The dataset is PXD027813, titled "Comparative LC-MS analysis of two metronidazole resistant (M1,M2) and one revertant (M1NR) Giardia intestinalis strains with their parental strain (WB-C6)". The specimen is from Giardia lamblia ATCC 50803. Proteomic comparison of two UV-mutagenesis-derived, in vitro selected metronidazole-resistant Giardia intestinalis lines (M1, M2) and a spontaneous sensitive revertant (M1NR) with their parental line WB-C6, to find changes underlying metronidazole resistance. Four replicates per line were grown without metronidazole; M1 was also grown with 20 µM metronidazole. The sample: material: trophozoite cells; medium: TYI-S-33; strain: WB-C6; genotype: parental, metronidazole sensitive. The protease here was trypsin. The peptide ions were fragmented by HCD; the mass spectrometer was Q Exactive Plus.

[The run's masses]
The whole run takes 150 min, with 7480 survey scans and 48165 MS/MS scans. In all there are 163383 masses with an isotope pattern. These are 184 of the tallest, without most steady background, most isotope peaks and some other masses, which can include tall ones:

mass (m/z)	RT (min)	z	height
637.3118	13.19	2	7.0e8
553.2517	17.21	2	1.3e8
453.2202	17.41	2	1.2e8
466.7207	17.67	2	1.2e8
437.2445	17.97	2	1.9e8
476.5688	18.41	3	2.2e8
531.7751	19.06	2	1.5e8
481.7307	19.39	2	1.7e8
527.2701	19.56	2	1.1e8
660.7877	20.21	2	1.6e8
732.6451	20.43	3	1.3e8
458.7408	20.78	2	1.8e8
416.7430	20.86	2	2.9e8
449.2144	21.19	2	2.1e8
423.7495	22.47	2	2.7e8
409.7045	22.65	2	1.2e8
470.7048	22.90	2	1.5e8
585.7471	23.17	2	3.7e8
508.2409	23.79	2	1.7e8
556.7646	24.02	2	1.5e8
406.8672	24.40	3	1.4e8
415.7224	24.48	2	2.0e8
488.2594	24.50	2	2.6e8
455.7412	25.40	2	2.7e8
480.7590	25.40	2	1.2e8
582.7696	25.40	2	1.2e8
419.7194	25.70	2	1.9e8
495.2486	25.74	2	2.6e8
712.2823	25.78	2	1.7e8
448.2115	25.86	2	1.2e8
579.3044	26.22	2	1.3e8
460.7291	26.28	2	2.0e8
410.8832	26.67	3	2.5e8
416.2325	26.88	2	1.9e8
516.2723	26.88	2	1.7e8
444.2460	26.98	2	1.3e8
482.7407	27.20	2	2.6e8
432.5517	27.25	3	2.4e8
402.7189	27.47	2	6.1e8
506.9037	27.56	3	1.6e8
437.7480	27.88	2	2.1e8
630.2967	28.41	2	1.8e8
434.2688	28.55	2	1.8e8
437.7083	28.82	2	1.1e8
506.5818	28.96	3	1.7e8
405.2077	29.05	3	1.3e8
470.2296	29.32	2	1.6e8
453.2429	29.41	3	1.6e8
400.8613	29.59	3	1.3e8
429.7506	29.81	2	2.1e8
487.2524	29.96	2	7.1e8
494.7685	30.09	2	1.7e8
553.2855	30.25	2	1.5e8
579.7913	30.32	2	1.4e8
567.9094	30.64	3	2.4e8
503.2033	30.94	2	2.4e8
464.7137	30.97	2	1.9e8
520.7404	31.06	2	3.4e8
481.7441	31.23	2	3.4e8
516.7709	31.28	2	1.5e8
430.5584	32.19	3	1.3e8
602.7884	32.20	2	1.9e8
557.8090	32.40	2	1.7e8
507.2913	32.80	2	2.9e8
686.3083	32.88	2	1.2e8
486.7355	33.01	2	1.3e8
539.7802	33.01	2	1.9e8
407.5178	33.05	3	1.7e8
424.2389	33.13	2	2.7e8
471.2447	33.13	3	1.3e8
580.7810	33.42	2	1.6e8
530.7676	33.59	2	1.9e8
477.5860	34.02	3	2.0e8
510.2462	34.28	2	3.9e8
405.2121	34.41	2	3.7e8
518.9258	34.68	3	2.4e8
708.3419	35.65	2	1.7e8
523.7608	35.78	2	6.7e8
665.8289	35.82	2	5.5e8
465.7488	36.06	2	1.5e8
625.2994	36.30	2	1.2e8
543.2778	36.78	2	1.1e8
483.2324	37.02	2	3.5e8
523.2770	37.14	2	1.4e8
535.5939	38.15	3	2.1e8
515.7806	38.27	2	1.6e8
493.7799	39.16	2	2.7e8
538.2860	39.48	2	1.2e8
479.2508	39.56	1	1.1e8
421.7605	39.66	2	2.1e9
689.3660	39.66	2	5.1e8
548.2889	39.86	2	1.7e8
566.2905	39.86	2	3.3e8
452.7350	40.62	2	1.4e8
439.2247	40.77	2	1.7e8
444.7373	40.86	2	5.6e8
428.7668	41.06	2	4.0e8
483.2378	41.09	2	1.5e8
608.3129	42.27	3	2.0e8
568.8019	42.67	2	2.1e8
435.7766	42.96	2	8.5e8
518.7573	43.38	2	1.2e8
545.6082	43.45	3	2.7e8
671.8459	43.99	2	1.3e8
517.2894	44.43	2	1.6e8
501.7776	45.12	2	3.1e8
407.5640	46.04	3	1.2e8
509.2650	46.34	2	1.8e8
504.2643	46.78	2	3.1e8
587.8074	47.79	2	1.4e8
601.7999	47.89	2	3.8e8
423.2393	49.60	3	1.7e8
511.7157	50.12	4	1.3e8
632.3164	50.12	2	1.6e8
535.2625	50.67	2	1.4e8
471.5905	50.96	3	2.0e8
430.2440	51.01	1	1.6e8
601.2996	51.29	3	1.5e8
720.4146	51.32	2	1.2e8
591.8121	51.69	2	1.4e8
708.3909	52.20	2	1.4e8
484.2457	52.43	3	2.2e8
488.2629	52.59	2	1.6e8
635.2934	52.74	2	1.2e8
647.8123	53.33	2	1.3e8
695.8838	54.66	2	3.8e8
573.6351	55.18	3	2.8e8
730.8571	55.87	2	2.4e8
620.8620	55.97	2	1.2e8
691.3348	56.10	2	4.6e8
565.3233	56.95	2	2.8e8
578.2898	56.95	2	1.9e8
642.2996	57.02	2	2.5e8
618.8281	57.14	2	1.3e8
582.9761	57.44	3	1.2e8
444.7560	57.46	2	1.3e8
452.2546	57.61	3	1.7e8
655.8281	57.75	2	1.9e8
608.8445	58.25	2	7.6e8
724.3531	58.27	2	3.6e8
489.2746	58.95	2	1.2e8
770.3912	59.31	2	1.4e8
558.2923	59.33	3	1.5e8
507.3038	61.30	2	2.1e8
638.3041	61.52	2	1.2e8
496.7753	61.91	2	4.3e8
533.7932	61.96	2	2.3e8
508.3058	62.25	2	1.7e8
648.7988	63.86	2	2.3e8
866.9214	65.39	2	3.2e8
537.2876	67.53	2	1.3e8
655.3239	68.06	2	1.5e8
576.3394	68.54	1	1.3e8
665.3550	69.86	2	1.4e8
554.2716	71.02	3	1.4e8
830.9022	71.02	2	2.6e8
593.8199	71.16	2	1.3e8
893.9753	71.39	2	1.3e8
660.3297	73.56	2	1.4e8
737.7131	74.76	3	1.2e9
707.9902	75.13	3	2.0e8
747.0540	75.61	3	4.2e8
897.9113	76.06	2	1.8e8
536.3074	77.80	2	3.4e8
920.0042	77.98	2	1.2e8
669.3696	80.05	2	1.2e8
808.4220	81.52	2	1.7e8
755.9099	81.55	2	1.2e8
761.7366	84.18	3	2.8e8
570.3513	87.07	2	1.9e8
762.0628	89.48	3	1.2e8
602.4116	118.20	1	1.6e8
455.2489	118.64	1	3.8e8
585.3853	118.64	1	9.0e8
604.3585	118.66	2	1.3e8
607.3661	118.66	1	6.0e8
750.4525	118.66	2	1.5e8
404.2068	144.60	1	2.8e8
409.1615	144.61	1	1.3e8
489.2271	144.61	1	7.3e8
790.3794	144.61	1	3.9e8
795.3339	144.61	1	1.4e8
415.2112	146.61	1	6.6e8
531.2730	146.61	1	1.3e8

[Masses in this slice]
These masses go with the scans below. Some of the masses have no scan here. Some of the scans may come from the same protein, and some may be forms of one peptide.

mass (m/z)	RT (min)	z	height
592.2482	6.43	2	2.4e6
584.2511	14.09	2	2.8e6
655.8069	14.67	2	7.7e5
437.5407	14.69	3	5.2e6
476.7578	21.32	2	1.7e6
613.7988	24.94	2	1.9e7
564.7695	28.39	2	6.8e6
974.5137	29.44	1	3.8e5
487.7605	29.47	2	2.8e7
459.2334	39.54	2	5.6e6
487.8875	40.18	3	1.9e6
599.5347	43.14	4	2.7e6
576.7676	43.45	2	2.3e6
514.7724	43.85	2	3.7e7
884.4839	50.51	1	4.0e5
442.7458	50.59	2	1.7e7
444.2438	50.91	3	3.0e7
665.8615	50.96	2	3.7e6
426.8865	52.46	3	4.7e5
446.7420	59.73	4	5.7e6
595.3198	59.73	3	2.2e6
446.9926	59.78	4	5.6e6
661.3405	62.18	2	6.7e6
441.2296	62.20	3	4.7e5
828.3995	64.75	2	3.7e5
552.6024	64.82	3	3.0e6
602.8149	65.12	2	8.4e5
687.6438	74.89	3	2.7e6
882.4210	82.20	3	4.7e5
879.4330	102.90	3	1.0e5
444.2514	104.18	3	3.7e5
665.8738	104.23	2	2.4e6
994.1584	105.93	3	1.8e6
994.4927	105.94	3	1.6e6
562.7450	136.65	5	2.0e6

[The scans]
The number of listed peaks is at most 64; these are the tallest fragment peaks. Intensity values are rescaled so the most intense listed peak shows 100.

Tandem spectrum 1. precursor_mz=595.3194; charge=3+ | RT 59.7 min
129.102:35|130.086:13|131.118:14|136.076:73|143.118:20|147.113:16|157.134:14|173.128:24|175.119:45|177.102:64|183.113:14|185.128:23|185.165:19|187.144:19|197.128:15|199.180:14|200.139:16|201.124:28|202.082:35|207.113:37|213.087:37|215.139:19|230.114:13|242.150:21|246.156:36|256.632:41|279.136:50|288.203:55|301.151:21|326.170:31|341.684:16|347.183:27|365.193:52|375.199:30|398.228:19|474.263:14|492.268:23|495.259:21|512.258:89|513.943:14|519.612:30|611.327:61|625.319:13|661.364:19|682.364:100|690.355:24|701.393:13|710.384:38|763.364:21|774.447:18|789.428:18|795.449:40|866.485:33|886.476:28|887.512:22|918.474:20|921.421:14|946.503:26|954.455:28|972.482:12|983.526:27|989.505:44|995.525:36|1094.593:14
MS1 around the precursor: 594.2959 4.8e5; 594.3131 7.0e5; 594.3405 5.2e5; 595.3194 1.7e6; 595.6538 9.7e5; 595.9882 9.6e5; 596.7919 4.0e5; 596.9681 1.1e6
Annotation: 175.119: y1 +R, 246.156: y2 +A, 375.199: y3 +E, 512.258: y4 +H, 256.632: y4^2+, 611.327: y5 +V, 682.364: y6 +A, 341.684: y6^2+, 795.449: y7 +L, 398.228: y7^2+, 866.485: y8 +A, 995.525: y9 +E, 1094.593: y10 +V, 710.384: y13^2+ +PDI, 519.612: y14^3+ +H, 365.193: b3 +LNH, 690.355: b6 +PDI, 789.428: b7 +V, 918.474: b8 +E, 989.505: b9 +A, 495.259: b9^2+, 347.183: b3-18, 972.482: b9-17, 200.139: a2, 157.134: int. AL-28, 185.128: int. AL, 213.087: int. PD, 326.170: int. PDI, 625.319: int. PDIVEA
Hits: {"LNHPDIVEALAVHEAR": "99%"}
From: Ankyrin repeat protein 1 (GL50803_0016532, A0A644FAC6)

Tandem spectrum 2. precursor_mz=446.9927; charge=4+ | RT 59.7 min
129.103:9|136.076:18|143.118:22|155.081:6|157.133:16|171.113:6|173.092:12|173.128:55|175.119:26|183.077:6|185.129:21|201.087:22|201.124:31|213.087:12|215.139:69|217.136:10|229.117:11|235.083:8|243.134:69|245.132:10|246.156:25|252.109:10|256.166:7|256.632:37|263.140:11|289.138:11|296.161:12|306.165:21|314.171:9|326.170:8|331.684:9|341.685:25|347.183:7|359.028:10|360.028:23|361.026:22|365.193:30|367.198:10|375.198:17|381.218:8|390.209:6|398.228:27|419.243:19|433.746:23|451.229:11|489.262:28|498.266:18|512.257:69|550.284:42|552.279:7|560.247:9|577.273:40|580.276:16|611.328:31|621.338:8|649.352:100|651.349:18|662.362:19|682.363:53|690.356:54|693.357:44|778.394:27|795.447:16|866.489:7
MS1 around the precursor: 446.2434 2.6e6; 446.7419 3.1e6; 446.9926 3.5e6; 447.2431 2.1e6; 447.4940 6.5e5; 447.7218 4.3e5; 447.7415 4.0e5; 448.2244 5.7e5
Annotation: 175.119: y1 +R, 246.156: y2 +A, 375.198: y3 +E, 512.257: y4 +H, 256.632: y4^2+, 611.328: y5 +V, 306.165: y5^2+, 682.363: y6 +A, 341.685: y6^2+, 795.447: y7 +L, 398.228: y7^2+, 866.489: y8 +A, 433.746: y8^2+, 498.266: y9^2+ +E, 365.193: b3 +LNH, 577.273: b5 +PD, 289.138: b5^2+, 690.356: b6 +I, 489.262: y9-18^2+, 347.183: b3-18, 560.247: b5-17, 451.229: b8-17^2+, 662.362: a6, 143.118: int. AV-28, 157.133: int. AL-28, 171.113: int. AV, 173.092: int. EA-28, 183.077: int. EA-18, 185.129: int. AL, 201.087: int. EA, 201.124: int. DI-28, 213.087: int. PD, 229.117: int. DI, 252.109: int. NH, 256.166: int. ALA, 296.161: int. EAL-18, 314.171: int. EAL, 326.170: int. PDI
Hits: {"LNHPDIVEALAVHEAR selected as M+1": "99%"}
From: Ankyrin repeat protein 1 (GL50803_0016532, A0A644FAC6)

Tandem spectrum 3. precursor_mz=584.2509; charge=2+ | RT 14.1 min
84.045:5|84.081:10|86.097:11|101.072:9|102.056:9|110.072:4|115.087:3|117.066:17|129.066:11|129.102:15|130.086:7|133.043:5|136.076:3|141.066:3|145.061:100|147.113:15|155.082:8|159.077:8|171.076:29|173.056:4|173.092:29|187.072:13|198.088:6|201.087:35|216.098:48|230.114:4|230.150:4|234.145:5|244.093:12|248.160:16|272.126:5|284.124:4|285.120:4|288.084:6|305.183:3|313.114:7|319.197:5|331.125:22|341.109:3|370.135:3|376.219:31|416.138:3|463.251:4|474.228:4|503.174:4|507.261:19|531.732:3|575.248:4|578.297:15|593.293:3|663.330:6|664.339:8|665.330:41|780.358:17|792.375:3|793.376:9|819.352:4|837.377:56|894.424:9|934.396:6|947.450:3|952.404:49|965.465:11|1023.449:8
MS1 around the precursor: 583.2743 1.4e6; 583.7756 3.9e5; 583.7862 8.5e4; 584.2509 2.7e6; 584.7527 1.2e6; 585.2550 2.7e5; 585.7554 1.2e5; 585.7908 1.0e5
Annotation: 147.113: y1 +K, 248.160: y2 +T, 319.197: y3 +A, 376.219: y4 +G, 507.261: y5 +M, 578.297: y6 +A, 665.330: y7 +S, 780.358: y8 +D, 837.377: y9 +G, 952.404: y10 +D, 1023.449: y11 +A, 145.061: b2 +SG, 216.098: b3 +A, 331.125: b4 +D, 503.174: b6 +GD, 129.102: y1-18, 130.086: y1-17, 230.150: y2-18, 934.396: y10-18, 531.732: y12-18^2+, 198.088: b3-18, 313.114: b4-18, 370.135: b5-18, 117.066: a2, 575.248: precursor-18^2+, 101.072: int. GA-28, 129.066: int. GA, 141.066: int. SA-18, 155.082: int. AT-18, 159.077: int. SA, 173.056: int. DG, 173.092: int. AT, 187.072: int. AD, 230.114: int. GAT, 244.093: int. GAD, 288.084: int. DGD, 84.081: Imm-K-17
Hits: {"SGADGDSAMGATK": "99%"}
From: Ankyrin repeat protein 1 (GL50803_0016532, A0A644FAC6)
Likely co-fragmented peptide: AEATEAESAASK [z=2] - 201.087: b2, 234.145: y2, 272.126: b3, 305.183: y3, 463.251: y5, 663.330: y7, 792.375: y8

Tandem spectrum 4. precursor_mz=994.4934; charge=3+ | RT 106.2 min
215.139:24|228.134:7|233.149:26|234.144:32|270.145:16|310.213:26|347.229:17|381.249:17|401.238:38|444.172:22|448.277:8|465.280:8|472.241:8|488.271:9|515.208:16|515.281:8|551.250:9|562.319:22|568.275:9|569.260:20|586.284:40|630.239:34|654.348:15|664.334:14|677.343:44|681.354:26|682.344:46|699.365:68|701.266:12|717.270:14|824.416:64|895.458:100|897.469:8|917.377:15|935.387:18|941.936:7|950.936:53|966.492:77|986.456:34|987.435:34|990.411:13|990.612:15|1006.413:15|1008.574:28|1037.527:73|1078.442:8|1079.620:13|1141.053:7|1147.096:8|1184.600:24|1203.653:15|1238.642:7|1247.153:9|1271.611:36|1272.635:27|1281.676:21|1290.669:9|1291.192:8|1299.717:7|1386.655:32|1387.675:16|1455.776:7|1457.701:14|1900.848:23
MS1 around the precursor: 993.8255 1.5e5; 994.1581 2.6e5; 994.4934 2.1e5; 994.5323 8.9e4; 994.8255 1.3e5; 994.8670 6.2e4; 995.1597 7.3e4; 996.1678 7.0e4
Annotation: 234.144: y2 +SK, 347.229: y3 +L, 448.277: y4 +T, 562.319: y5 +N, 677.343: y6 +D, 824.416: y7 +F, 895.458: y8 +A, 966.492: y9 +A, 1037.527: y10 +A, 1184.600: y11 +F, 1271.611: y12 +S, 1386.655: y13 +D, 1457.701: y14 +A, 1900.848: y19, 950.936: y19^2+, 986.456: y20^2+ +A, 1141.053: y23^2+ +PVI, 215.139: b2 +LT, 472.241: b4 +EQ, 586.284: b5 +N, 699.365: b6 +I, 1008.574: b9 +PVI, 1079.620: b10 +A, 941.936: y19-18^2+, 568.275: b5-18, 569.260: b5-17, 681.354: b6-18, 682.344: b6-17, 228.134: int. NI, 310.213: int. IPV, 381.249: int. PVIA, 444.172: int. PSSGD, 515.208: int. PSSGDA
Hits: {"LTEQNIPVIAPSSGDADSFAAAFDNTLSK selected as M+2": "99%"}
From: Ankyrin repeat protein 1 (GL50803_0016532, A0A644FAC6)

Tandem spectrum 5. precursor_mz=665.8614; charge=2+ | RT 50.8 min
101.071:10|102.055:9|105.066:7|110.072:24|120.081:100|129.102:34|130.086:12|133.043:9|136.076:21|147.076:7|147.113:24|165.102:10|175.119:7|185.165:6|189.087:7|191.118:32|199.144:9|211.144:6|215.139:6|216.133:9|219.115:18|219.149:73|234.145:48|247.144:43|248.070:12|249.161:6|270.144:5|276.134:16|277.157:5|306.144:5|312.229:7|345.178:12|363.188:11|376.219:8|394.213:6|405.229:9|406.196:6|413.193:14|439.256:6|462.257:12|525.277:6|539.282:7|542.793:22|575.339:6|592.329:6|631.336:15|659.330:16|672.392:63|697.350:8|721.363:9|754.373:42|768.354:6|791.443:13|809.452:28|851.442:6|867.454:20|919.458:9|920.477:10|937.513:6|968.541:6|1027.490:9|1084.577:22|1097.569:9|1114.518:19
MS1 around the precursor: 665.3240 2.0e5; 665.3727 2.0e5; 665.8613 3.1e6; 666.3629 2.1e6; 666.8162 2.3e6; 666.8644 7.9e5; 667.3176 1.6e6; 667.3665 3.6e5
Annotation: 147.113: y1 +K, 234.145: y2 +S, 363.188: y3 +E, 462.257: y4 +V, 575.339: y5 +I, 672.392: y6 +P, 809.452: y7 +H, 405.229: y7^2+, 937.513: y8 +Q, 1084.577: y9 +F, 542.793: y9^2+, 592.329: y10^2+ +V, 247.144: b2 +FV, 394.213: b3 +F, 659.330: b5 +QH, 968.541: b8 +PIV, 1097.569: b9 +E, 129.102: y1-18, 130.086: y1-17, 216.133: y2-18, 345.178: y3-18, 791.443: y7-18, 920.477: y8-17, 219.149: a2, 631.336: a5, 211.144: int. PI, 276.134: int. FQ, 413.193: int. FQH, 439.256: int. PIVE, 101.071: Imm-Q, 102.055: Imm-E, 110.072: Imm-H, 120.081: Imm-F
Hits: {"FVFQHPIVESK": "99%"}
From: Uncharacterized protein (GL50803_007244, A8B772)

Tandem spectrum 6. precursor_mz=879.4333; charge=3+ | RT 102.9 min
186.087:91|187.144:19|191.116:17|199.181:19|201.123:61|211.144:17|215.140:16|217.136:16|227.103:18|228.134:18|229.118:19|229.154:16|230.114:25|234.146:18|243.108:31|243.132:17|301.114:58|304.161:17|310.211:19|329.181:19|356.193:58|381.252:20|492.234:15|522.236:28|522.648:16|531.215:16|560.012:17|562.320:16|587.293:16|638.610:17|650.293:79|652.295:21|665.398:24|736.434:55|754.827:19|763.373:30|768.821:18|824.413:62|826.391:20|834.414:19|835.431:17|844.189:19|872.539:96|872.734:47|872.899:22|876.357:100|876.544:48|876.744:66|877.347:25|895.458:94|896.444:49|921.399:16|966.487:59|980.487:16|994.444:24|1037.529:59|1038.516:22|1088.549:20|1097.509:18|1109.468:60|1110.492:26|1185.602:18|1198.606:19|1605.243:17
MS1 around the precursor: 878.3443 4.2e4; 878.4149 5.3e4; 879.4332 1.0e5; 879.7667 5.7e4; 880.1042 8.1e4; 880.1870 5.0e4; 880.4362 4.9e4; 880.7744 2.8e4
Annotation: 234.146: y2 +SK, 562.320: y5 +NTL, 824.413: y7 +FD, 895.458: y8 +A, 966.487: y9 +A, 1037.529: y10 +A, 243.108: b2 +QN, 356.193: b3 +I, 665.398: b6 +PVI, 736.434: b7 +A, 310.211: int. IPV, 329.181: int. NTL, 381.252: int. PVIA
Hits: {"QNIPVIAPSSGDADSFAAAFDNTLSK": "90%"}
From: Ankyrin repeat protein 1 (GL50803_0016532, A0A644FAC6)

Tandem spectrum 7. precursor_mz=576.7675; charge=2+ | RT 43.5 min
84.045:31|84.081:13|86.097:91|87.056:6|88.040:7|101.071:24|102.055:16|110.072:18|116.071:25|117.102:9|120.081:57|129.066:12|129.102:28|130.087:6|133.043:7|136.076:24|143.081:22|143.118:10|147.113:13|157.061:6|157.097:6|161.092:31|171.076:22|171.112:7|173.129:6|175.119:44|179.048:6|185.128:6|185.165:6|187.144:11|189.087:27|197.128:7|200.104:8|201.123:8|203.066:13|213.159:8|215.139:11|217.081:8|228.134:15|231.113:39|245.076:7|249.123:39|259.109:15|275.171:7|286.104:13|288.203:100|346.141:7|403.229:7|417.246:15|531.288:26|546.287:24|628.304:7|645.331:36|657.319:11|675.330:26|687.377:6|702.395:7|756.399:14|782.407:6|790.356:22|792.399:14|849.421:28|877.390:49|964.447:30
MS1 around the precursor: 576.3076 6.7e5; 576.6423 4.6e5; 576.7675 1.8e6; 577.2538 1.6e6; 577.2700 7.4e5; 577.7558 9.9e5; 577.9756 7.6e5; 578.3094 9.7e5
Annotation: 175.119: y1 +R, 288.203: y2 +L, 403.229: y3 +D, 531.288: y5 +GA, 645.331: y6 +N, 792.399: y7 +F, 849.421: y8 +G, 964.447: y9 +D, 189.087: b2 +ST, 628.304: y6-17, 171.076: b2-18, 286.104: b3-18, 161.092: a2, 101.071: int. GA-28, 129.066: int. GA, 217.081: int. TD, 86.097: Imm-L/I, 87.056: Imm-N, 88.040: Imm-D, 120.081: Imm-F
Hits: {"STDGFNGADLR": "99%"}
From: 26S protease regulatory subunit 7 (GL50803_0021331, A8BAB3)

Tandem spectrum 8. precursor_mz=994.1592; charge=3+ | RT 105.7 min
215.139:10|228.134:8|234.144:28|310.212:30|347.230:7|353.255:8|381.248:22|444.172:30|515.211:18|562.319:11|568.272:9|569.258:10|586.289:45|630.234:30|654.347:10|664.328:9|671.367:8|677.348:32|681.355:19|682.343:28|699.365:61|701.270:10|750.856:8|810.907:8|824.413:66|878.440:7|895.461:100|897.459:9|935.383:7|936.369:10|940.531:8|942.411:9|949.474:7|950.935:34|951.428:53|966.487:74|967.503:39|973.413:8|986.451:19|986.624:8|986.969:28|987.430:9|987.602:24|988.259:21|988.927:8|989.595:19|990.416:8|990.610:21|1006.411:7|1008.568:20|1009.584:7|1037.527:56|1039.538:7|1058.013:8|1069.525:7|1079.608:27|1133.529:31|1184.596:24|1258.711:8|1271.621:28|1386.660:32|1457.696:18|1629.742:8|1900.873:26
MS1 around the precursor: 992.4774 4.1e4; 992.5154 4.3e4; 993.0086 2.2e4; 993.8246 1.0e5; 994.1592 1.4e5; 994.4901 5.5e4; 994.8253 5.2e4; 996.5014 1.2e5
Annotation: 234.144: y2 +SK, 347.230: y3 +L, 562.319: y5 +NT, 677.348: y6 +D, 824.413: y7 +F, 895.461: y8 +A, 966.487: y9 +A, 1037.527: y10 +A, 1184.596: y11 +F, 1271.621: y12 +S, 1386.660: y13 +D, 1457.696: y14 +A, 1629.742: y16 +GD, 1900.873: y19 +PSS, 950.935: y19^2+, 986.451: y20^2+ +A, 215.139: b2 +LT, 586.289: b5 +EQN, 699.365: b6 +I, 1008.568: b9 +PVI, 1079.608: b10 +A, 878.440: y8-17, 949.474: y9-17, 942.411: y19-17^2+, 568.272: b5-18, 569.258: b5-17, 681.355: b6-18, 682.343: b6-17, 228.134: int. NI, 310.212: int. IPV, 381.248: int. PVIA, 444.172: int. PSSGD, 515.211: int. PSSGDA, 951.428: y19^2+ 13C
Hits: {"LTEQNIPVIAPSSGDADSFAAAFDNTLSK selected as M+1": "99%"}
From: Ankyrin repeat protein 1 (GL50803_0016532, A0A644FAC6)

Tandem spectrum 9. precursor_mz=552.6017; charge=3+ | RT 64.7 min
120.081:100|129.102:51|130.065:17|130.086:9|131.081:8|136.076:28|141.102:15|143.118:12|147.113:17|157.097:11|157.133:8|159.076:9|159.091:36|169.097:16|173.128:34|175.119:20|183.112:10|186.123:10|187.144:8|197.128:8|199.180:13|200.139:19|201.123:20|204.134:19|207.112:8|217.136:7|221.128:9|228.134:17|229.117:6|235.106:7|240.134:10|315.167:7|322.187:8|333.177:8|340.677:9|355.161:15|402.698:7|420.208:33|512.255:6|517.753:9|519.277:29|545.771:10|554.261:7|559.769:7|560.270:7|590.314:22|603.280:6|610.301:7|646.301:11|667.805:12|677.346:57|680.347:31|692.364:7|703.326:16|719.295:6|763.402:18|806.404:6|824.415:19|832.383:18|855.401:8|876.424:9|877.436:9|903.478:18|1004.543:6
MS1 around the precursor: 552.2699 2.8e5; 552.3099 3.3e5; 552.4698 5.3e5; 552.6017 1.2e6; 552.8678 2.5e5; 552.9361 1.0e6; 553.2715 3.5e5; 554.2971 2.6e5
Annotation: 147.113: y1 +K, 204.134: y2 +G, 333.177: y3 +E, 420.208: y4 +S, 519.277: y5 +V, 590.314: y6 +A, 677.346: y7 +S, 824.415: y8 +F, 646.301: b6, 832.383: b7 +W, 129.102: y1-18, 130.086: y1-17, 186.123: y2-18, 315.167: y3-18, 806.404: y8-18, 120.081: Imm-F, 159.091: Imm-W
Hits: {"IKDSDSWFSAVSEGK": "99%"}
From: Ankyrin repeat protein 1 (GL50803_0016532, A0A644FAC6)

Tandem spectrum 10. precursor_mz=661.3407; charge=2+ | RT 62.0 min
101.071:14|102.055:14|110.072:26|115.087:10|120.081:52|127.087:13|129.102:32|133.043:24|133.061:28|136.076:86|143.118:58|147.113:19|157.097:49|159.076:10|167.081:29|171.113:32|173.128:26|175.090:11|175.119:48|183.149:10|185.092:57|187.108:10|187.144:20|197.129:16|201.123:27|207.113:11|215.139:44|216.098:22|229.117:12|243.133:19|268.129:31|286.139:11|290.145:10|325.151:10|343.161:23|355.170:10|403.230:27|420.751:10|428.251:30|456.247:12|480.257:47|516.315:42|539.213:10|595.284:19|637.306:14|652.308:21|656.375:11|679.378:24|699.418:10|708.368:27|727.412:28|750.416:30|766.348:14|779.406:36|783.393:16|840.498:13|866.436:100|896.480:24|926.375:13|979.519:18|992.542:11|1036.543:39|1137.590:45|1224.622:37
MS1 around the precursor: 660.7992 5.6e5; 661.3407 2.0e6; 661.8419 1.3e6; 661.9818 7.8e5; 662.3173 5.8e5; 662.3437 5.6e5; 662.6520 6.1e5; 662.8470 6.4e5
Annotation: 175.119: y1 +R, 480.257: y4 +YAA, 595.284: y5 +D, 708.368: y6 +L, 779.406: y7 +A, 866.436: y8 +S, 979.519: y9 +L, 1036.543: y10 +G, 1137.590: y11 +T, 1224.622: y12 +S, 185.092: b2 +PS, 286.139: b3 +T, 343.161: b4 +G, 456.247: b5 +L, 167.081: b2-18, 268.129: b3-18, 325.151: b4-18, 157.097: a2, 428.251: a5, 143.118: int. GL-28, 159.076: int. TG, 171.113: int. GL, 173.128: int. LS-28, 201.123: int. LS, 229.117: int. LD, 136.076: Imm-Y
Hits: {"PSTGLSALDYAAR": "99%"}
From: Ankyrin repeat protein 1 (GL50803_0016532, A0A644FAC6)

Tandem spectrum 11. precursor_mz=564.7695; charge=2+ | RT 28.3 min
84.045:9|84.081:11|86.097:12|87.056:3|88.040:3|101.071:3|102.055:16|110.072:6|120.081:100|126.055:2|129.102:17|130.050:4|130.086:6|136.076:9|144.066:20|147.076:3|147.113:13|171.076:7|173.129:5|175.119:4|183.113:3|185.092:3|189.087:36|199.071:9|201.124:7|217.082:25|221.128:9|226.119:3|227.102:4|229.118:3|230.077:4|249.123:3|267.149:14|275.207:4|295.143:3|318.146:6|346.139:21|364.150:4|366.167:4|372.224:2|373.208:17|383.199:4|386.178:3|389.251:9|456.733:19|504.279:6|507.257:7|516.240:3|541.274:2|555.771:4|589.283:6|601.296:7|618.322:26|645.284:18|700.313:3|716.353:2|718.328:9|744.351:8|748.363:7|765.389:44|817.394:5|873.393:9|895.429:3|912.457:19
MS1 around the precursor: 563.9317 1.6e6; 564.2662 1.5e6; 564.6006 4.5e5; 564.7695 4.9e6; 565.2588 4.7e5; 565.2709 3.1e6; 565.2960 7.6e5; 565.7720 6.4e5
Annotation: 147.113: y1 +K, 275.207: y2 +K, 389.251: y3 +N, 504.279: y4 +D, 618.322: y5 +N, 765.389: y6 +F, 383.199: y6^2+, 912.457: y7 +F, 456.733: y7^2+, 507.257: y8^2+ +T, 217.082: b2 +DT, 364.150: b3 +F, 129.102: y1-18, 130.086: y1-17, 372.224: y3-17, 601.296: y5-17, 748.363: y6-17, 895.429: y7-17, 199.071: b2-18, 346.139: b3-18, 88.040: a1, 189.087: a2, 221.128: int. TF-28, 230.077: int. ND, 249.123: int. TF, 267.149: int. FF-28, 295.143: int. FF, 84.081: Imm-K-17, 87.056: Imm-N, 120.081: Imm-F
Hits: {"DTFFNDNKK": "99%"}
From: Uncharacterized protein (GL50803_007244, A8B772)
Likely co-fragmented peptide: TREEEVEVESEPEK [z=3] - 373.208: y3, 516.240: b4, 589.283: y5, 645.284: b5, 718.328: y6, 744.351: b6, 817.394: y7, 873.393: b7

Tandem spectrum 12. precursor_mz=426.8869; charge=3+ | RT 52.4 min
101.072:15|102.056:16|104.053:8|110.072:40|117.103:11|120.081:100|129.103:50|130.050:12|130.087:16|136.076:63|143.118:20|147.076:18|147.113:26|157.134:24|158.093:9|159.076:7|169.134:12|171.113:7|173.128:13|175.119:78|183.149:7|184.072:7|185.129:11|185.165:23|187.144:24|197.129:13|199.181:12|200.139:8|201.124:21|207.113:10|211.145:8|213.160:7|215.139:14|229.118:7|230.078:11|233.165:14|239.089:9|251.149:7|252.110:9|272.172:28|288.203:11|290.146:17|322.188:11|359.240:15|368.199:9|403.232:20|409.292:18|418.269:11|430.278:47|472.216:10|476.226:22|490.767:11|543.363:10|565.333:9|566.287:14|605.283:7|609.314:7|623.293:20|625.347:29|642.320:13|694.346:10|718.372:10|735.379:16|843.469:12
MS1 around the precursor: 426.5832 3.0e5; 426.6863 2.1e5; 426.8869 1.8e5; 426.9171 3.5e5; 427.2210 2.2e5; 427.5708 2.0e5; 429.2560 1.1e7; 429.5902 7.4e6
Annotation: 175.119: y1 +R, 290.146: y2 +D, 403.232: y3 +L, 566.287: y4 +Y, 694.346: y6 +GA, 472.216: b4, 642.320: b6 +LG, 158.093: y1-17, 102.056: a1, 136.076: Imm-Y
Hits: {"ERDALGAYLDR": "99%"}
From: Ankyrin repeat protein 1 (GL50803_0016532, A0A644FAC6)

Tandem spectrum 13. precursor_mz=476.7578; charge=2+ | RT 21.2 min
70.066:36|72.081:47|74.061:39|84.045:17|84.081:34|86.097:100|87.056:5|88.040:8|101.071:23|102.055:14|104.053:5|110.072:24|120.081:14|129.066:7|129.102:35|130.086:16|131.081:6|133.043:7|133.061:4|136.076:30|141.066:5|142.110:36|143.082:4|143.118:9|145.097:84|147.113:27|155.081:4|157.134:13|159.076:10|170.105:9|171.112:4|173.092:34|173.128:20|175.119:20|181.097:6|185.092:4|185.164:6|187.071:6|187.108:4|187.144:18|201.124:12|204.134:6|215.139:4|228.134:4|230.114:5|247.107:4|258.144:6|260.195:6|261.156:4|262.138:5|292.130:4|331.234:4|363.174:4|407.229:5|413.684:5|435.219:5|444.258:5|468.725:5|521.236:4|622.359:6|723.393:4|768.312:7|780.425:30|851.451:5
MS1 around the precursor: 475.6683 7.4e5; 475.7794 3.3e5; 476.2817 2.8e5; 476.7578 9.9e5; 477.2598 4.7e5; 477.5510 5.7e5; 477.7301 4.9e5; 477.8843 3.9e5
Annotation: 147.113: y1 +K, 260.195: y2 +I, 331.234: y3 +A, 622.359: y5 +YQ, 723.393: y6 +T, 780.425: y7 +G, 851.451: y8 +A, 173.092: b2 +TA, 230.114: b3 +G, 129.102: y1-18, 130.086: y1-17, 155.081: b2-18, 74.061: a1, 145.097: a2, 129.066: int. AG, 131.081: int. GT-28, 141.066: int. GT-18, 159.076: int. GT, 292.130: int. YQ, 84.045: Imm-Q-17, 84.081: Imm-K-17, 86.097: Imm-L/I, 101.071: Imm-Q, 136.076: Imm-Y
Hits: {"TAGTYQAIK": "99%"}
From: Ankyrin repeat protein 1 (GL50803_0016532, A0A644FAC6)

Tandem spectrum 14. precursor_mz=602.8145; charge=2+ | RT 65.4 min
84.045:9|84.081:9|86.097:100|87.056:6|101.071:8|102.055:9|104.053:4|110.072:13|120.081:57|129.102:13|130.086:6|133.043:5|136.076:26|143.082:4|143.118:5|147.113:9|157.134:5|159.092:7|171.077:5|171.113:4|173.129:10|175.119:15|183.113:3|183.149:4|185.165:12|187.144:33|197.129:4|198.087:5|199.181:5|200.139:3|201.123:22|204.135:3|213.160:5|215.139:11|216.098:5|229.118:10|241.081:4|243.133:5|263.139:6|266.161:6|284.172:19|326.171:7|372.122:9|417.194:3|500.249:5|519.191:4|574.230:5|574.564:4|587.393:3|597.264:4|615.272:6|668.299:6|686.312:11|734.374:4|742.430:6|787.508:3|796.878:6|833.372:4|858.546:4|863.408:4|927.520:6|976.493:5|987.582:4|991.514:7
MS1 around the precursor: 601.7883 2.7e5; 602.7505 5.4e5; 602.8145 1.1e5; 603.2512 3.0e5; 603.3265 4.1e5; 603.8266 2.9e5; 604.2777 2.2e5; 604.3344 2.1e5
Annotation: no assignments
Hits: no reliable match

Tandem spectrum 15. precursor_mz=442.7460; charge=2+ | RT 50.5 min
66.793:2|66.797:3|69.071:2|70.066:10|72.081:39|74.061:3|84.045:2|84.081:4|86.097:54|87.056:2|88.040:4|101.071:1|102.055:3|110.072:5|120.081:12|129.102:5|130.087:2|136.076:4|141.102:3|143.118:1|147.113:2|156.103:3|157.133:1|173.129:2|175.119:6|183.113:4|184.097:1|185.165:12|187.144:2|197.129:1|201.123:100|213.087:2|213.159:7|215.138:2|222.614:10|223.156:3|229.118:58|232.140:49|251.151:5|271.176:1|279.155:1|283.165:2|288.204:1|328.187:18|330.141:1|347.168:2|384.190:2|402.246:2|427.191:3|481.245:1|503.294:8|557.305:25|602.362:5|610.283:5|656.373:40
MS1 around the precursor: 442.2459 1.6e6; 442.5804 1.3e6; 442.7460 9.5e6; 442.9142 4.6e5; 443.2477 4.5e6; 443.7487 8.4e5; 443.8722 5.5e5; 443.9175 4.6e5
Annotation: 175.119: y1 +R, 232.140: y2 +G, 347.168: y3 +D, 222.614: y4^2+ +P, 557.305: y5 +L, 279.155: y5^2+, 656.373: y6 +V, 229.118: b2 +DI, 328.187: b3 +V, 330.141: y3-17, 427.191: y4-17, 88.040: a1, 201.123: a2, 185.165: int. IV-28, 213.087: int. PD, 213.159: int. IV, 70.066: Imm-P, 72.081: Imm-V, 86.097: Imm-L/I
Hits: {"DIVLPDGR": "99%"}
From: Ankyrin repeat protein 1 (GL50803_0016532, A0A644FAC6)

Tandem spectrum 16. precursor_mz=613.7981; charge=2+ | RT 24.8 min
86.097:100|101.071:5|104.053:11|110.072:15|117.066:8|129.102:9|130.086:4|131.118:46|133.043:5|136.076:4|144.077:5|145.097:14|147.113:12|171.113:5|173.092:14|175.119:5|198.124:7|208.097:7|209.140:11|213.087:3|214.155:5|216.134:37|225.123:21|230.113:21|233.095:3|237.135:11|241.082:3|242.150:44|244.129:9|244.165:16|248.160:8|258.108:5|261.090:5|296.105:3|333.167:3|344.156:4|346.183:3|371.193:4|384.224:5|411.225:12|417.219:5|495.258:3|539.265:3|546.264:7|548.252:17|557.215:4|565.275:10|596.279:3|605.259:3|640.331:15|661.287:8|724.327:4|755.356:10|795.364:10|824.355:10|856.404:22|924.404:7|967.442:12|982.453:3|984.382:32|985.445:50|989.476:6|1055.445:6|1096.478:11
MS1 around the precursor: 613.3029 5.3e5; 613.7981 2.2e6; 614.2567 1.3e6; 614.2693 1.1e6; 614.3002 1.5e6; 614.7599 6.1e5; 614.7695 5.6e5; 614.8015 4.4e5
Annotation: 147.113: y1 +K, 248.160: y2 +T, 411.225: y3 +Y, 640.331: y5 +TQ, 755.356: y6 +D, 856.404: y7 +T, 985.445: y8 +E, 242.150: b2 +LQ, 371.193: b3 +E, 129.102: y1-18, 130.086: y1-17, 967.442: y8-18, 1096.478: y9-17, 548.252: y9-18^2+, 225.123: b2-17, 214.155: a2, 230.113: int. TQ, 258.108: int. QE, 86.097: Imm-L/I, 101.071: Imm-Q, 136.076: Imm-Y
Hits: {"LQETDTQYTK": "99%"}
From: Ankyrin repeat protein 1 (GL50803_0016532, A0A644FAC6)

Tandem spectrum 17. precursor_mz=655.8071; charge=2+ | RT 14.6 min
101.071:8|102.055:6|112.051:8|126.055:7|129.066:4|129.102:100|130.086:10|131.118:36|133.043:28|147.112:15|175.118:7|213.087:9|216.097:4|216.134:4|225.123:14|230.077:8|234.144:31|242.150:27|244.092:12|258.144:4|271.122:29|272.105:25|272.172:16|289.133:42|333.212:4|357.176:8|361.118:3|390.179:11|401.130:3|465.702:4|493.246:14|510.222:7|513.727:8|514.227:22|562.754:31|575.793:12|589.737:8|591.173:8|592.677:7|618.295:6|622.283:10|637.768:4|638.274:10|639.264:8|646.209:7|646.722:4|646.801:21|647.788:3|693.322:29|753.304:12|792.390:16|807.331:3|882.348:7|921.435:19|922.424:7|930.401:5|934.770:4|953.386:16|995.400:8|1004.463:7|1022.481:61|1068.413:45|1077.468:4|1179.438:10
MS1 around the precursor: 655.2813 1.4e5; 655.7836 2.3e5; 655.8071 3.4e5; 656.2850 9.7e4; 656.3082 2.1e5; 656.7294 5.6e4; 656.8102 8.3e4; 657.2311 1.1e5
Annotation: 147.112: y1 +K, 234.144: y2 +S, 333.212: y3 +V, 493.246: y4 +C(+57.02), 622.283: y5 +E, 693.322: y6 +A, 792.390: y7 +V, 921.435: y8 +E, 1022.481: y9 +T, 575.793: y10^2+ +K, 289.133: b2 +C(+57.02)K, 390.179: b3 +T, 618.295: b5 +EV, 1077.468: b9, 129.102: y1-18, 130.086: y1-17, 216.134: y2-18, 1004.463: y9-18, 271.122: b2-18, 272.105: b2-17, 133.043: a1, 646.801: precursor-18^2+, 361.118: int. AEC(+57.02), 102.055: Imm-E
Hits: {"C(+57.02)KTEVAEC(+57.02)VSK": "99%"}
From: Uncharacterized protein (GL50803_007244, A8B772)

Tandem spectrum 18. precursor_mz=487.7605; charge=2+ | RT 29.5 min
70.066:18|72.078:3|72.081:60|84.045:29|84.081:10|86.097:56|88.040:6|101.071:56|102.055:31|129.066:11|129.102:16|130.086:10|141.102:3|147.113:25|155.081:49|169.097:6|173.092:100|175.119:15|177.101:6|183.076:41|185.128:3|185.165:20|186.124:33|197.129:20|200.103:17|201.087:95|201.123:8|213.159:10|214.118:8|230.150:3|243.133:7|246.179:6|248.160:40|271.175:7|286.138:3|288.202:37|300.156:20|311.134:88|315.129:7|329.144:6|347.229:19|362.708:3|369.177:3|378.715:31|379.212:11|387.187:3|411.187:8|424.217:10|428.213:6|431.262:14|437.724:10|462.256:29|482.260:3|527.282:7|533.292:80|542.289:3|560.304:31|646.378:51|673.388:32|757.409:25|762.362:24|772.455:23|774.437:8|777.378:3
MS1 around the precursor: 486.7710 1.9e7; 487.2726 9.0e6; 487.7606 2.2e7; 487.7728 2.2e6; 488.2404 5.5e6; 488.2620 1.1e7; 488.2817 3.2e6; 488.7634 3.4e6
Annotation: 147.113: y1 +K, 248.160: y2 +T, 347.229: y3 +V, 462.256: y4 +D, 533.292: y5 +A, 646.378: y6 +L, 774.437: y7 +Q, 201.087: b2 +EA, 329.144: b3 +Q, 129.102: y1-18, 130.086: y1-17, 230.150: y2-18, 757.409: y7-17, 378.715: y7-18^2+, 379.212: y7-17^2+, 183.076: b2-18, 311.134: b3-18, 424.217: b4-18, 102.055: a1, 173.092: a2, 185.128: int. LA, 200.103: int. AQ, 201.123: int. VT, 286.138: int. ADV, 387.187: int. ADVT, 428.213: int. QLAD, 72.081: Imm-V, 84.045: Imm-E-18, 84.081: Imm-K-17, 86.097: Imm-L/I, 88.040: Imm-D, 101.071: Imm-Q
Hits: {"EAQLADVTK": "99%"}
From: Ankyrin repeat protein 1 (GL50803_0016532, A0A644FAC6)
Likely co-fragmented peptide: AEVIEANVK [z=2] - 246.179: y2, 300.156: b3, 431.262: y4, 560.304: y5, 673.388: y6, 772.455: y7

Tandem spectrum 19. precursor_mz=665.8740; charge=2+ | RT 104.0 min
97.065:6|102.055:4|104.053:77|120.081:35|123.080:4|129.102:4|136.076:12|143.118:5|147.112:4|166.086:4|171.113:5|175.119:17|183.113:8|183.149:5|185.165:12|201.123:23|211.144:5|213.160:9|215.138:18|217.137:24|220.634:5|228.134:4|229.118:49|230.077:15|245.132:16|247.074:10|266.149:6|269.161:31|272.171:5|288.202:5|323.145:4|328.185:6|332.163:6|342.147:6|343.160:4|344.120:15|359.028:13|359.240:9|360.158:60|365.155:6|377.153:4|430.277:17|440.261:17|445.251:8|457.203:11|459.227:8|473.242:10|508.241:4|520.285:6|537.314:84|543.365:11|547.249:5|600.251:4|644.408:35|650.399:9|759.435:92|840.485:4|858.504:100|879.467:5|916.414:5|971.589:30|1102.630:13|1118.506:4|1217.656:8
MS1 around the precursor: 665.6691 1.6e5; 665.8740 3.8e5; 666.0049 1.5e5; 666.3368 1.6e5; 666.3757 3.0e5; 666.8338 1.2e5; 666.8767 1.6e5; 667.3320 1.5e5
Annotation: 175.119: y1 +R, 288.202: y2 +L, 359.240: y3 +A, 430.277: y4 +A, 543.365: y5 +L, 644.408: y6 +T, 759.435: y7 +D, 858.504: y8 +V, 971.589: y9 +L, 1102.630: y10 +M, 1217.656: y11 +D, 229.118: b2 +LD, 360.158: b3 +M, 473.242: b4 +L, 342.147: b3-18, 201.123: a2, 332.163: a3, 445.251: a4, 185.165: int. LV-28, 213.160: int. LV, 215.138: int. TL, 217.137: int. ML-28, 245.132: int. ML, 247.074: int. DM, 328.185: int. LVD, 459.227: int. DMLV, 104.053: Imm-M
Hits: {"LDMLVDTLAALR": "99%"}
From: Uncharacterized protein (GL50803_007244, A8B772)
Likely co-fragmented peptide: DNNLLGNFDLNDIPPAPR [z=3] - 230.077: b2, 272.171: y2, 344.120: b3, 440.261: y4, 457.203: b4, 537.314: y5, 650.399: y6, 879.467: y8

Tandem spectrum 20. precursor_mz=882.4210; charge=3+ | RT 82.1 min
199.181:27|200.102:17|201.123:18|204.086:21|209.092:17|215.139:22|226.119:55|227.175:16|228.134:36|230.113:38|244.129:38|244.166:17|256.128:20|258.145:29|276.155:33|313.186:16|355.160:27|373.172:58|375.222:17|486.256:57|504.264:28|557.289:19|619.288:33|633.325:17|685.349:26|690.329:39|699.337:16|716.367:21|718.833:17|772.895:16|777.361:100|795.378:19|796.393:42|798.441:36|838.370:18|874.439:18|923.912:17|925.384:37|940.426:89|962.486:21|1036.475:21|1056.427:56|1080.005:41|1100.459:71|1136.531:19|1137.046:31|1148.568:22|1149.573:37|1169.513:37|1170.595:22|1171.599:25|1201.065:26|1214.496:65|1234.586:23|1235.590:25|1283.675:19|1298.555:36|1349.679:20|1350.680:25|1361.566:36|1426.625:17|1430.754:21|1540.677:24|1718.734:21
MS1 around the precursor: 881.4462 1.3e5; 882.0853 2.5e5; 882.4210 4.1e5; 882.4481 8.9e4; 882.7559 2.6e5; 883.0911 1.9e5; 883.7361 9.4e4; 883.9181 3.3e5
Annotation: 276.155: y2 +EK, 375.222: y3 +V, 504.264: y4 +E, 619.288: y5 +D, 690.329: y6 +A, 777.361: y7 +S, 940.426: y8 +Y, 1100.459: y9 +C(+57.02), 1214.496: y10 +N, 1361.566: y11 +F, 1718.734: y14 +DEL, 923.912: y15^2+ +K, 1080.005: y18^2+ +AQL, 1136.531: y19^2+ +I, 1201.065: y20^2+ +E, 244.129: b2 +DK, 373.172: b3 +E, 486.256: b4 +I, 557.289: b5 +A, 685.349: b6 +Q, 798.441: b7 +L, 1170.595: b10 +KDE, 1283.675: b11 +L, 1430.754: b12 +F, 772.895: b13^2+ +N, 258.145: y2-18, 226.119: b2-18, 355.160: b3-18, 200.102: int. AQ, 313.186: int. IAQ, 1171.599: b10 13C
Hits: {"DKEIAQLKDELFNC(+57.02)YSADEVEK selected as M+1": "99%"}
From: Ankyrin repeat protein 1 (GL50803_0016532, A0A644FAC6)

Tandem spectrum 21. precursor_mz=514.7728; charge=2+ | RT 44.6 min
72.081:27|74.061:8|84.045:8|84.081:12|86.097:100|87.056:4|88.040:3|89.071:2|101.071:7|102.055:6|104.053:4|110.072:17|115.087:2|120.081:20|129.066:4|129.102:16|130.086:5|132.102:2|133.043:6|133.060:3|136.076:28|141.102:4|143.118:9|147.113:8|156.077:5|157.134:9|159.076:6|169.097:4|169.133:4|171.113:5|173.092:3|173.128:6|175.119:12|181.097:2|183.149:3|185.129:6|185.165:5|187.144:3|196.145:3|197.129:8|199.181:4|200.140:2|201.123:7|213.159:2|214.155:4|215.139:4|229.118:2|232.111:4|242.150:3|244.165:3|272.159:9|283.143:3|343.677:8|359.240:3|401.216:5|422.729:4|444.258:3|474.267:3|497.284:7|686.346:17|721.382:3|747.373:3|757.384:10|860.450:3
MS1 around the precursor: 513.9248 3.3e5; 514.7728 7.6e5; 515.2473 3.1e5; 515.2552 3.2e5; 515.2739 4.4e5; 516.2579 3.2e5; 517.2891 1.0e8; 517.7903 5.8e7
Annotation: 175.119: y1 +R, 359.240: y3 +LA, 474.267: y4 +D, 686.346: y6 +PD, 343.677: y6^2+, 757.384: y7 +A, 159.076: b2 +TG, 272.159: b3 +I, 74.061: a1, 244.165: a3, 242.150: int. GIA, 86.097: Imm-L/I, 88.040: Imm-D
Hits: {"TGIAPDDLAR": "99%"}
From: Uncharacterized protein (GL50803_007244, A8B772)

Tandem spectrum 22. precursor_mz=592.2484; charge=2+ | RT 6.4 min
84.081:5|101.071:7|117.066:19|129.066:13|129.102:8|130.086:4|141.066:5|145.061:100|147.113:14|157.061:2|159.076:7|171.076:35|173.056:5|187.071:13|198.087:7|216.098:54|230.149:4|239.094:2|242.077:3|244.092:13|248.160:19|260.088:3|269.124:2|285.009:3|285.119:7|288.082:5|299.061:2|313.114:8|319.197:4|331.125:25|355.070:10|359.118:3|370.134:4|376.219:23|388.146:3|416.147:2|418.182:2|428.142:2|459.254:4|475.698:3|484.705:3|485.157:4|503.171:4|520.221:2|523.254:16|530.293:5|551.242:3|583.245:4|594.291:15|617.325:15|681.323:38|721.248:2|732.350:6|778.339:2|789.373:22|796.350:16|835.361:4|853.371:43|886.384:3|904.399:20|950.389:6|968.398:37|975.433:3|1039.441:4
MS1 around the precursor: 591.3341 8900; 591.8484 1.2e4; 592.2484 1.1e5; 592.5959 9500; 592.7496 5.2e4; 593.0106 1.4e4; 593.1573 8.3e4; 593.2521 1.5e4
Against scan 3, this peptide measures about 15.99 Da heavier. Shared peaks include that scan's b2, b3, b4, b6, y1, y2, y3 and y4. Shifted by that mass: that scan's y5 to 523.254, y6 to 594.291, y7 to 681.323, y8 to 796.350, y9 to 853.371.
Annotation: 147.113: y1 +K, 248.160: y2 +T, 319.197: y3 +A, 376.219: y4 +G, 523.254: y5 +M(+15.99), 594.291: y6 +A, 681.323: y7 +S, 796.350: y8 +D, 853.371: y9 +G, 968.398: y10 +D, 484.705: y10^2+, 1039.441: y11 +A, 520.221: y11^2+, 145.061: b2 +SG, 216.098: b3 +A, 331.125: b4 +D, 388.146: b5 +G, 503.171: b6 +D, 129.102: y1-18, 130.086: y1-17, 230.149: y2-18, 459.254: y5-64, 530.293: y6-64, 617.325: y7-64, 732.350: y8-64, 778.339: y8-18, 789.373: y9-64, 835.361: y9-18, 418.182: y9-18^2+, 904.399: y10-64, 950.389: y10-18, 475.698: y10-18^2+, 975.433: y11-64, 198.087: b3-18, 313.114: b4-18, 370.134: b5-18, 117.066: a2, 583.245: precursor-18^2+, 101.071: int. GA-28, 129.066: int. GA, 141.066: int. SA-18, 159.076: int. SA, 173.056: int. DG, 187.071: int. AD, 242.077: int. GDS-18, 244.092: int. GAD, 260.088: int. GDS, 288.082: int. DGD, 359.118: int. ADGD, 84.081: Imm-K-17
Hits: {"SGADGDSAM(+15.99)GATK": "99%"}
From: Ankyrin repeat protein 1 (GL50803_0016532, A0A644FAC6)

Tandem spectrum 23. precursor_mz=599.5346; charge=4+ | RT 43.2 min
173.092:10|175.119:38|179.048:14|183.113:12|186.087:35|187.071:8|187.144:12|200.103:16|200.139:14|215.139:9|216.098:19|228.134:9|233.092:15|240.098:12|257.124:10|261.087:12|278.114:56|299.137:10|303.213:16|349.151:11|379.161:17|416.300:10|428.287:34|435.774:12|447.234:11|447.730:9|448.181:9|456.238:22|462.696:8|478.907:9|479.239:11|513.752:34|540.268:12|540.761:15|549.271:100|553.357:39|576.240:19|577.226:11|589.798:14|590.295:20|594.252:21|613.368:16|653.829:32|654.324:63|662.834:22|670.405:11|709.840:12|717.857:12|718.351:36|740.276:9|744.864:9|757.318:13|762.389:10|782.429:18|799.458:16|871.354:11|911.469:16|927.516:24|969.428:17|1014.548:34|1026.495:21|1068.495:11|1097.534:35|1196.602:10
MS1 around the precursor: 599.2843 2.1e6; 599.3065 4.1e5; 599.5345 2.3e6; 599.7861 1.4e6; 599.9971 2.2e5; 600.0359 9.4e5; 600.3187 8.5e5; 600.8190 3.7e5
Annotation: 175.119: y1 +R, 303.213: y2 +K, 416.300: y3 +L, 553.357: y4 +H, 782.429: y6 +ND, 911.469: y7 +E, 456.238: y7^2+, 1026.495: y8 +D, 513.752: y8^2+, 1097.534: y9 +A, 549.271: y9^2+, 1196.602: y10 +V, 662.834: y11^2+ +Q, 762.389: y13^2+ +AQ, 278.114: b2 +YN, 379.161: b3 +T, 594.252: b5 +SQ, 757.318: b6 +Y, 871.354: b7 +N, 200.139: y3-17^2+, 447.234: y7-18^2+, 447.730: y7-17^2+, 540.268: y9-18^2+, 540.761: y9-17^2+, 589.798: y10-18^2+, 590.295: y10-17^2+, 653.829: y11-18^2+, 654.324: y11-17^2+, 717.857: y12-18^2+, 718.351: y12-17^2+, 261.087: b2-17, 448.181: b4-18, 576.240: b5-18, 577.226: b5-17, 186.087: int. NA, 187.071: int. AD, 200.103: int. AQ, 216.098: int. NT, 228.134: int. QV, 257.124: int. QQ, 349.151: int. YNA
Hits: {"YNTSQYNAQQVADENDHLKR selected as M+1": "99%"}
From: Ankyrin repeat protein 1 (GL50803_0016532, A0A644FAC6)

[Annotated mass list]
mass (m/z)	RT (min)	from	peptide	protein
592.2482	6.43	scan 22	SGADGDSAM(+15.99)GATK	Ankyrin repeat protein 1 (A0A644FAC6)
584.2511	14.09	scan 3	SGADGDSAMGATK	Ankyrin repeat protein 1 (A0A644FAC6)
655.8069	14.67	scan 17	C(+57.02)KTEVAEC(+57.02)VSK	Uncharacterized protein (A8B772)
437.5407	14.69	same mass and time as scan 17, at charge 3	C(+57.02)KTEVAEC(+57.02)VSK	Uncharacterized protein (A8B772)
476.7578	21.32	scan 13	TAGTYQAIK	Ankyrin repeat protein 1 (A0A644FAC6)
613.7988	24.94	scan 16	LQETDTQYTK	Ankyrin repeat protein 1 (A0A644FAC6)
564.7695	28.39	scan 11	DTFFNDNKK	Uncharacterized protein (A8B772)
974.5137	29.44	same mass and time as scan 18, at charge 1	EAQLADVTK	Ankyrin repeat protein 1 (A0A644FAC6)
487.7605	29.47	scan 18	EAQLADVTK	Ankyrin repeat protein 1 (A0A644FAC6)
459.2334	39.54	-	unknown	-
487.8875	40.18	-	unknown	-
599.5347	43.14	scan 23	YNTSQYNAQQVADENDHLKR selected as M+1	Ankyrin repeat protein 1 (A0A644FAC6)
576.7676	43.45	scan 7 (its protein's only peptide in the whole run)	STDGFNGADLR	26S protease regulatory subunit 7 (A8BAB3) (rests on one peptide)
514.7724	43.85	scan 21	TGIAPDDLAR	Uncharacterized protein (A8B772)
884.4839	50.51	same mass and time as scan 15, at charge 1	DIVLPDGR	Ankyrin repeat protein 1 (A0A644FAC6)
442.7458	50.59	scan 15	DIVLPDGR	Ankyrin repeat protein 1 (A0A644FAC6)
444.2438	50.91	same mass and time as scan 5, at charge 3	FVFQHPIVESK	Uncharacterized protein (A8B772)
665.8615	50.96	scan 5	FVFQHPIVESK	Uncharacterized protein (A8B772)
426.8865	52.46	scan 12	ERDALGAYLDR	Ankyrin repeat protein 1 (A0A644FAC6)
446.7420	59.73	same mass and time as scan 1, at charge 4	LNHPDIVEALAVHEAR	Ankyrin repeat protein 1 (A0A644FAC6)
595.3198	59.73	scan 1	LNHPDIVEALAVHEAR	Ankyrin repeat protein 1 (A0A644FAC6)
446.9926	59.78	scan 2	LNHPDIVEALAVHEAR selected as M+1	Ankyrin repeat protein 1 (A0A644FAC6)
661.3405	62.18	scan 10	PSTGLSALDYAAR	Ankyrin repeat protein 1 (A0A644FAC6)
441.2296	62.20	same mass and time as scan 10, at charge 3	PSTGLSALDYAAR	Ankyrin repeat protein 1 (A0A644FAC6)
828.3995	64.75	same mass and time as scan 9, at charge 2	IKDSDSWFSAVSEGK	Ankyrin repeat protein 1 (A0A644FAC6)
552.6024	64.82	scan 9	IKDSDSWFSAVSEGK	Ankyrin repeat protein 1 (A0A644FAC6)
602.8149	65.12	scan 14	unknown	-
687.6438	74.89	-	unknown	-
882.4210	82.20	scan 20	DKEIAQLKDELFNC(+57.02)YSADEVEK selected as M+1	Ankyrin repeat protein 1 (A0A644FAC6)
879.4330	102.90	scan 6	QNIPVIAPSSGDADSFAAAFDNTLSK	Ankyrin repeat protein 1 (A0A644FAC6)
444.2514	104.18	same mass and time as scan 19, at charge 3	LDMLVDTLAALR	Uncharacterized protein (A8B772)
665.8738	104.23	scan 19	LDMLVDTLAALR	Uncharacterized protein (A8B772)
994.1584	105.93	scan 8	LTEQNIPVIAPSSGDADSFAAAFDNTLSK selected as M+1	Ankyrin repeat protein 1 (A0A644FAC6)
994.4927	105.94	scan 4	LTEQNIPVIAPSSGDADSFAAAFDNTLSK selected as M+2	Ankyrin repeat protein 1 (A0A644FAC6)
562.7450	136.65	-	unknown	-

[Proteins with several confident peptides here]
- Scans 1, 2, 3, 4, 6, 8, 9, 10, 12, 13, 15, 16, 18, 20, 22 and 23: 13 peptides of Ankyrin repeat protein 1 (GL50803_0016532, A0A644FAC6). These scans cover residues 4-18, 47-62, 93-100, 127-139, 360-372, 384-393, 496-524, 533-541, 547-568 and 577-616 of its 814 residues.
- Scans 5, 11, 17, 19 and 21: 5 peptides of Uncharacterized protein (GL50803_007244, A8B772). These scans cover residues 16-36, 93-103, 118-129 and 137-145 of its 192 residues.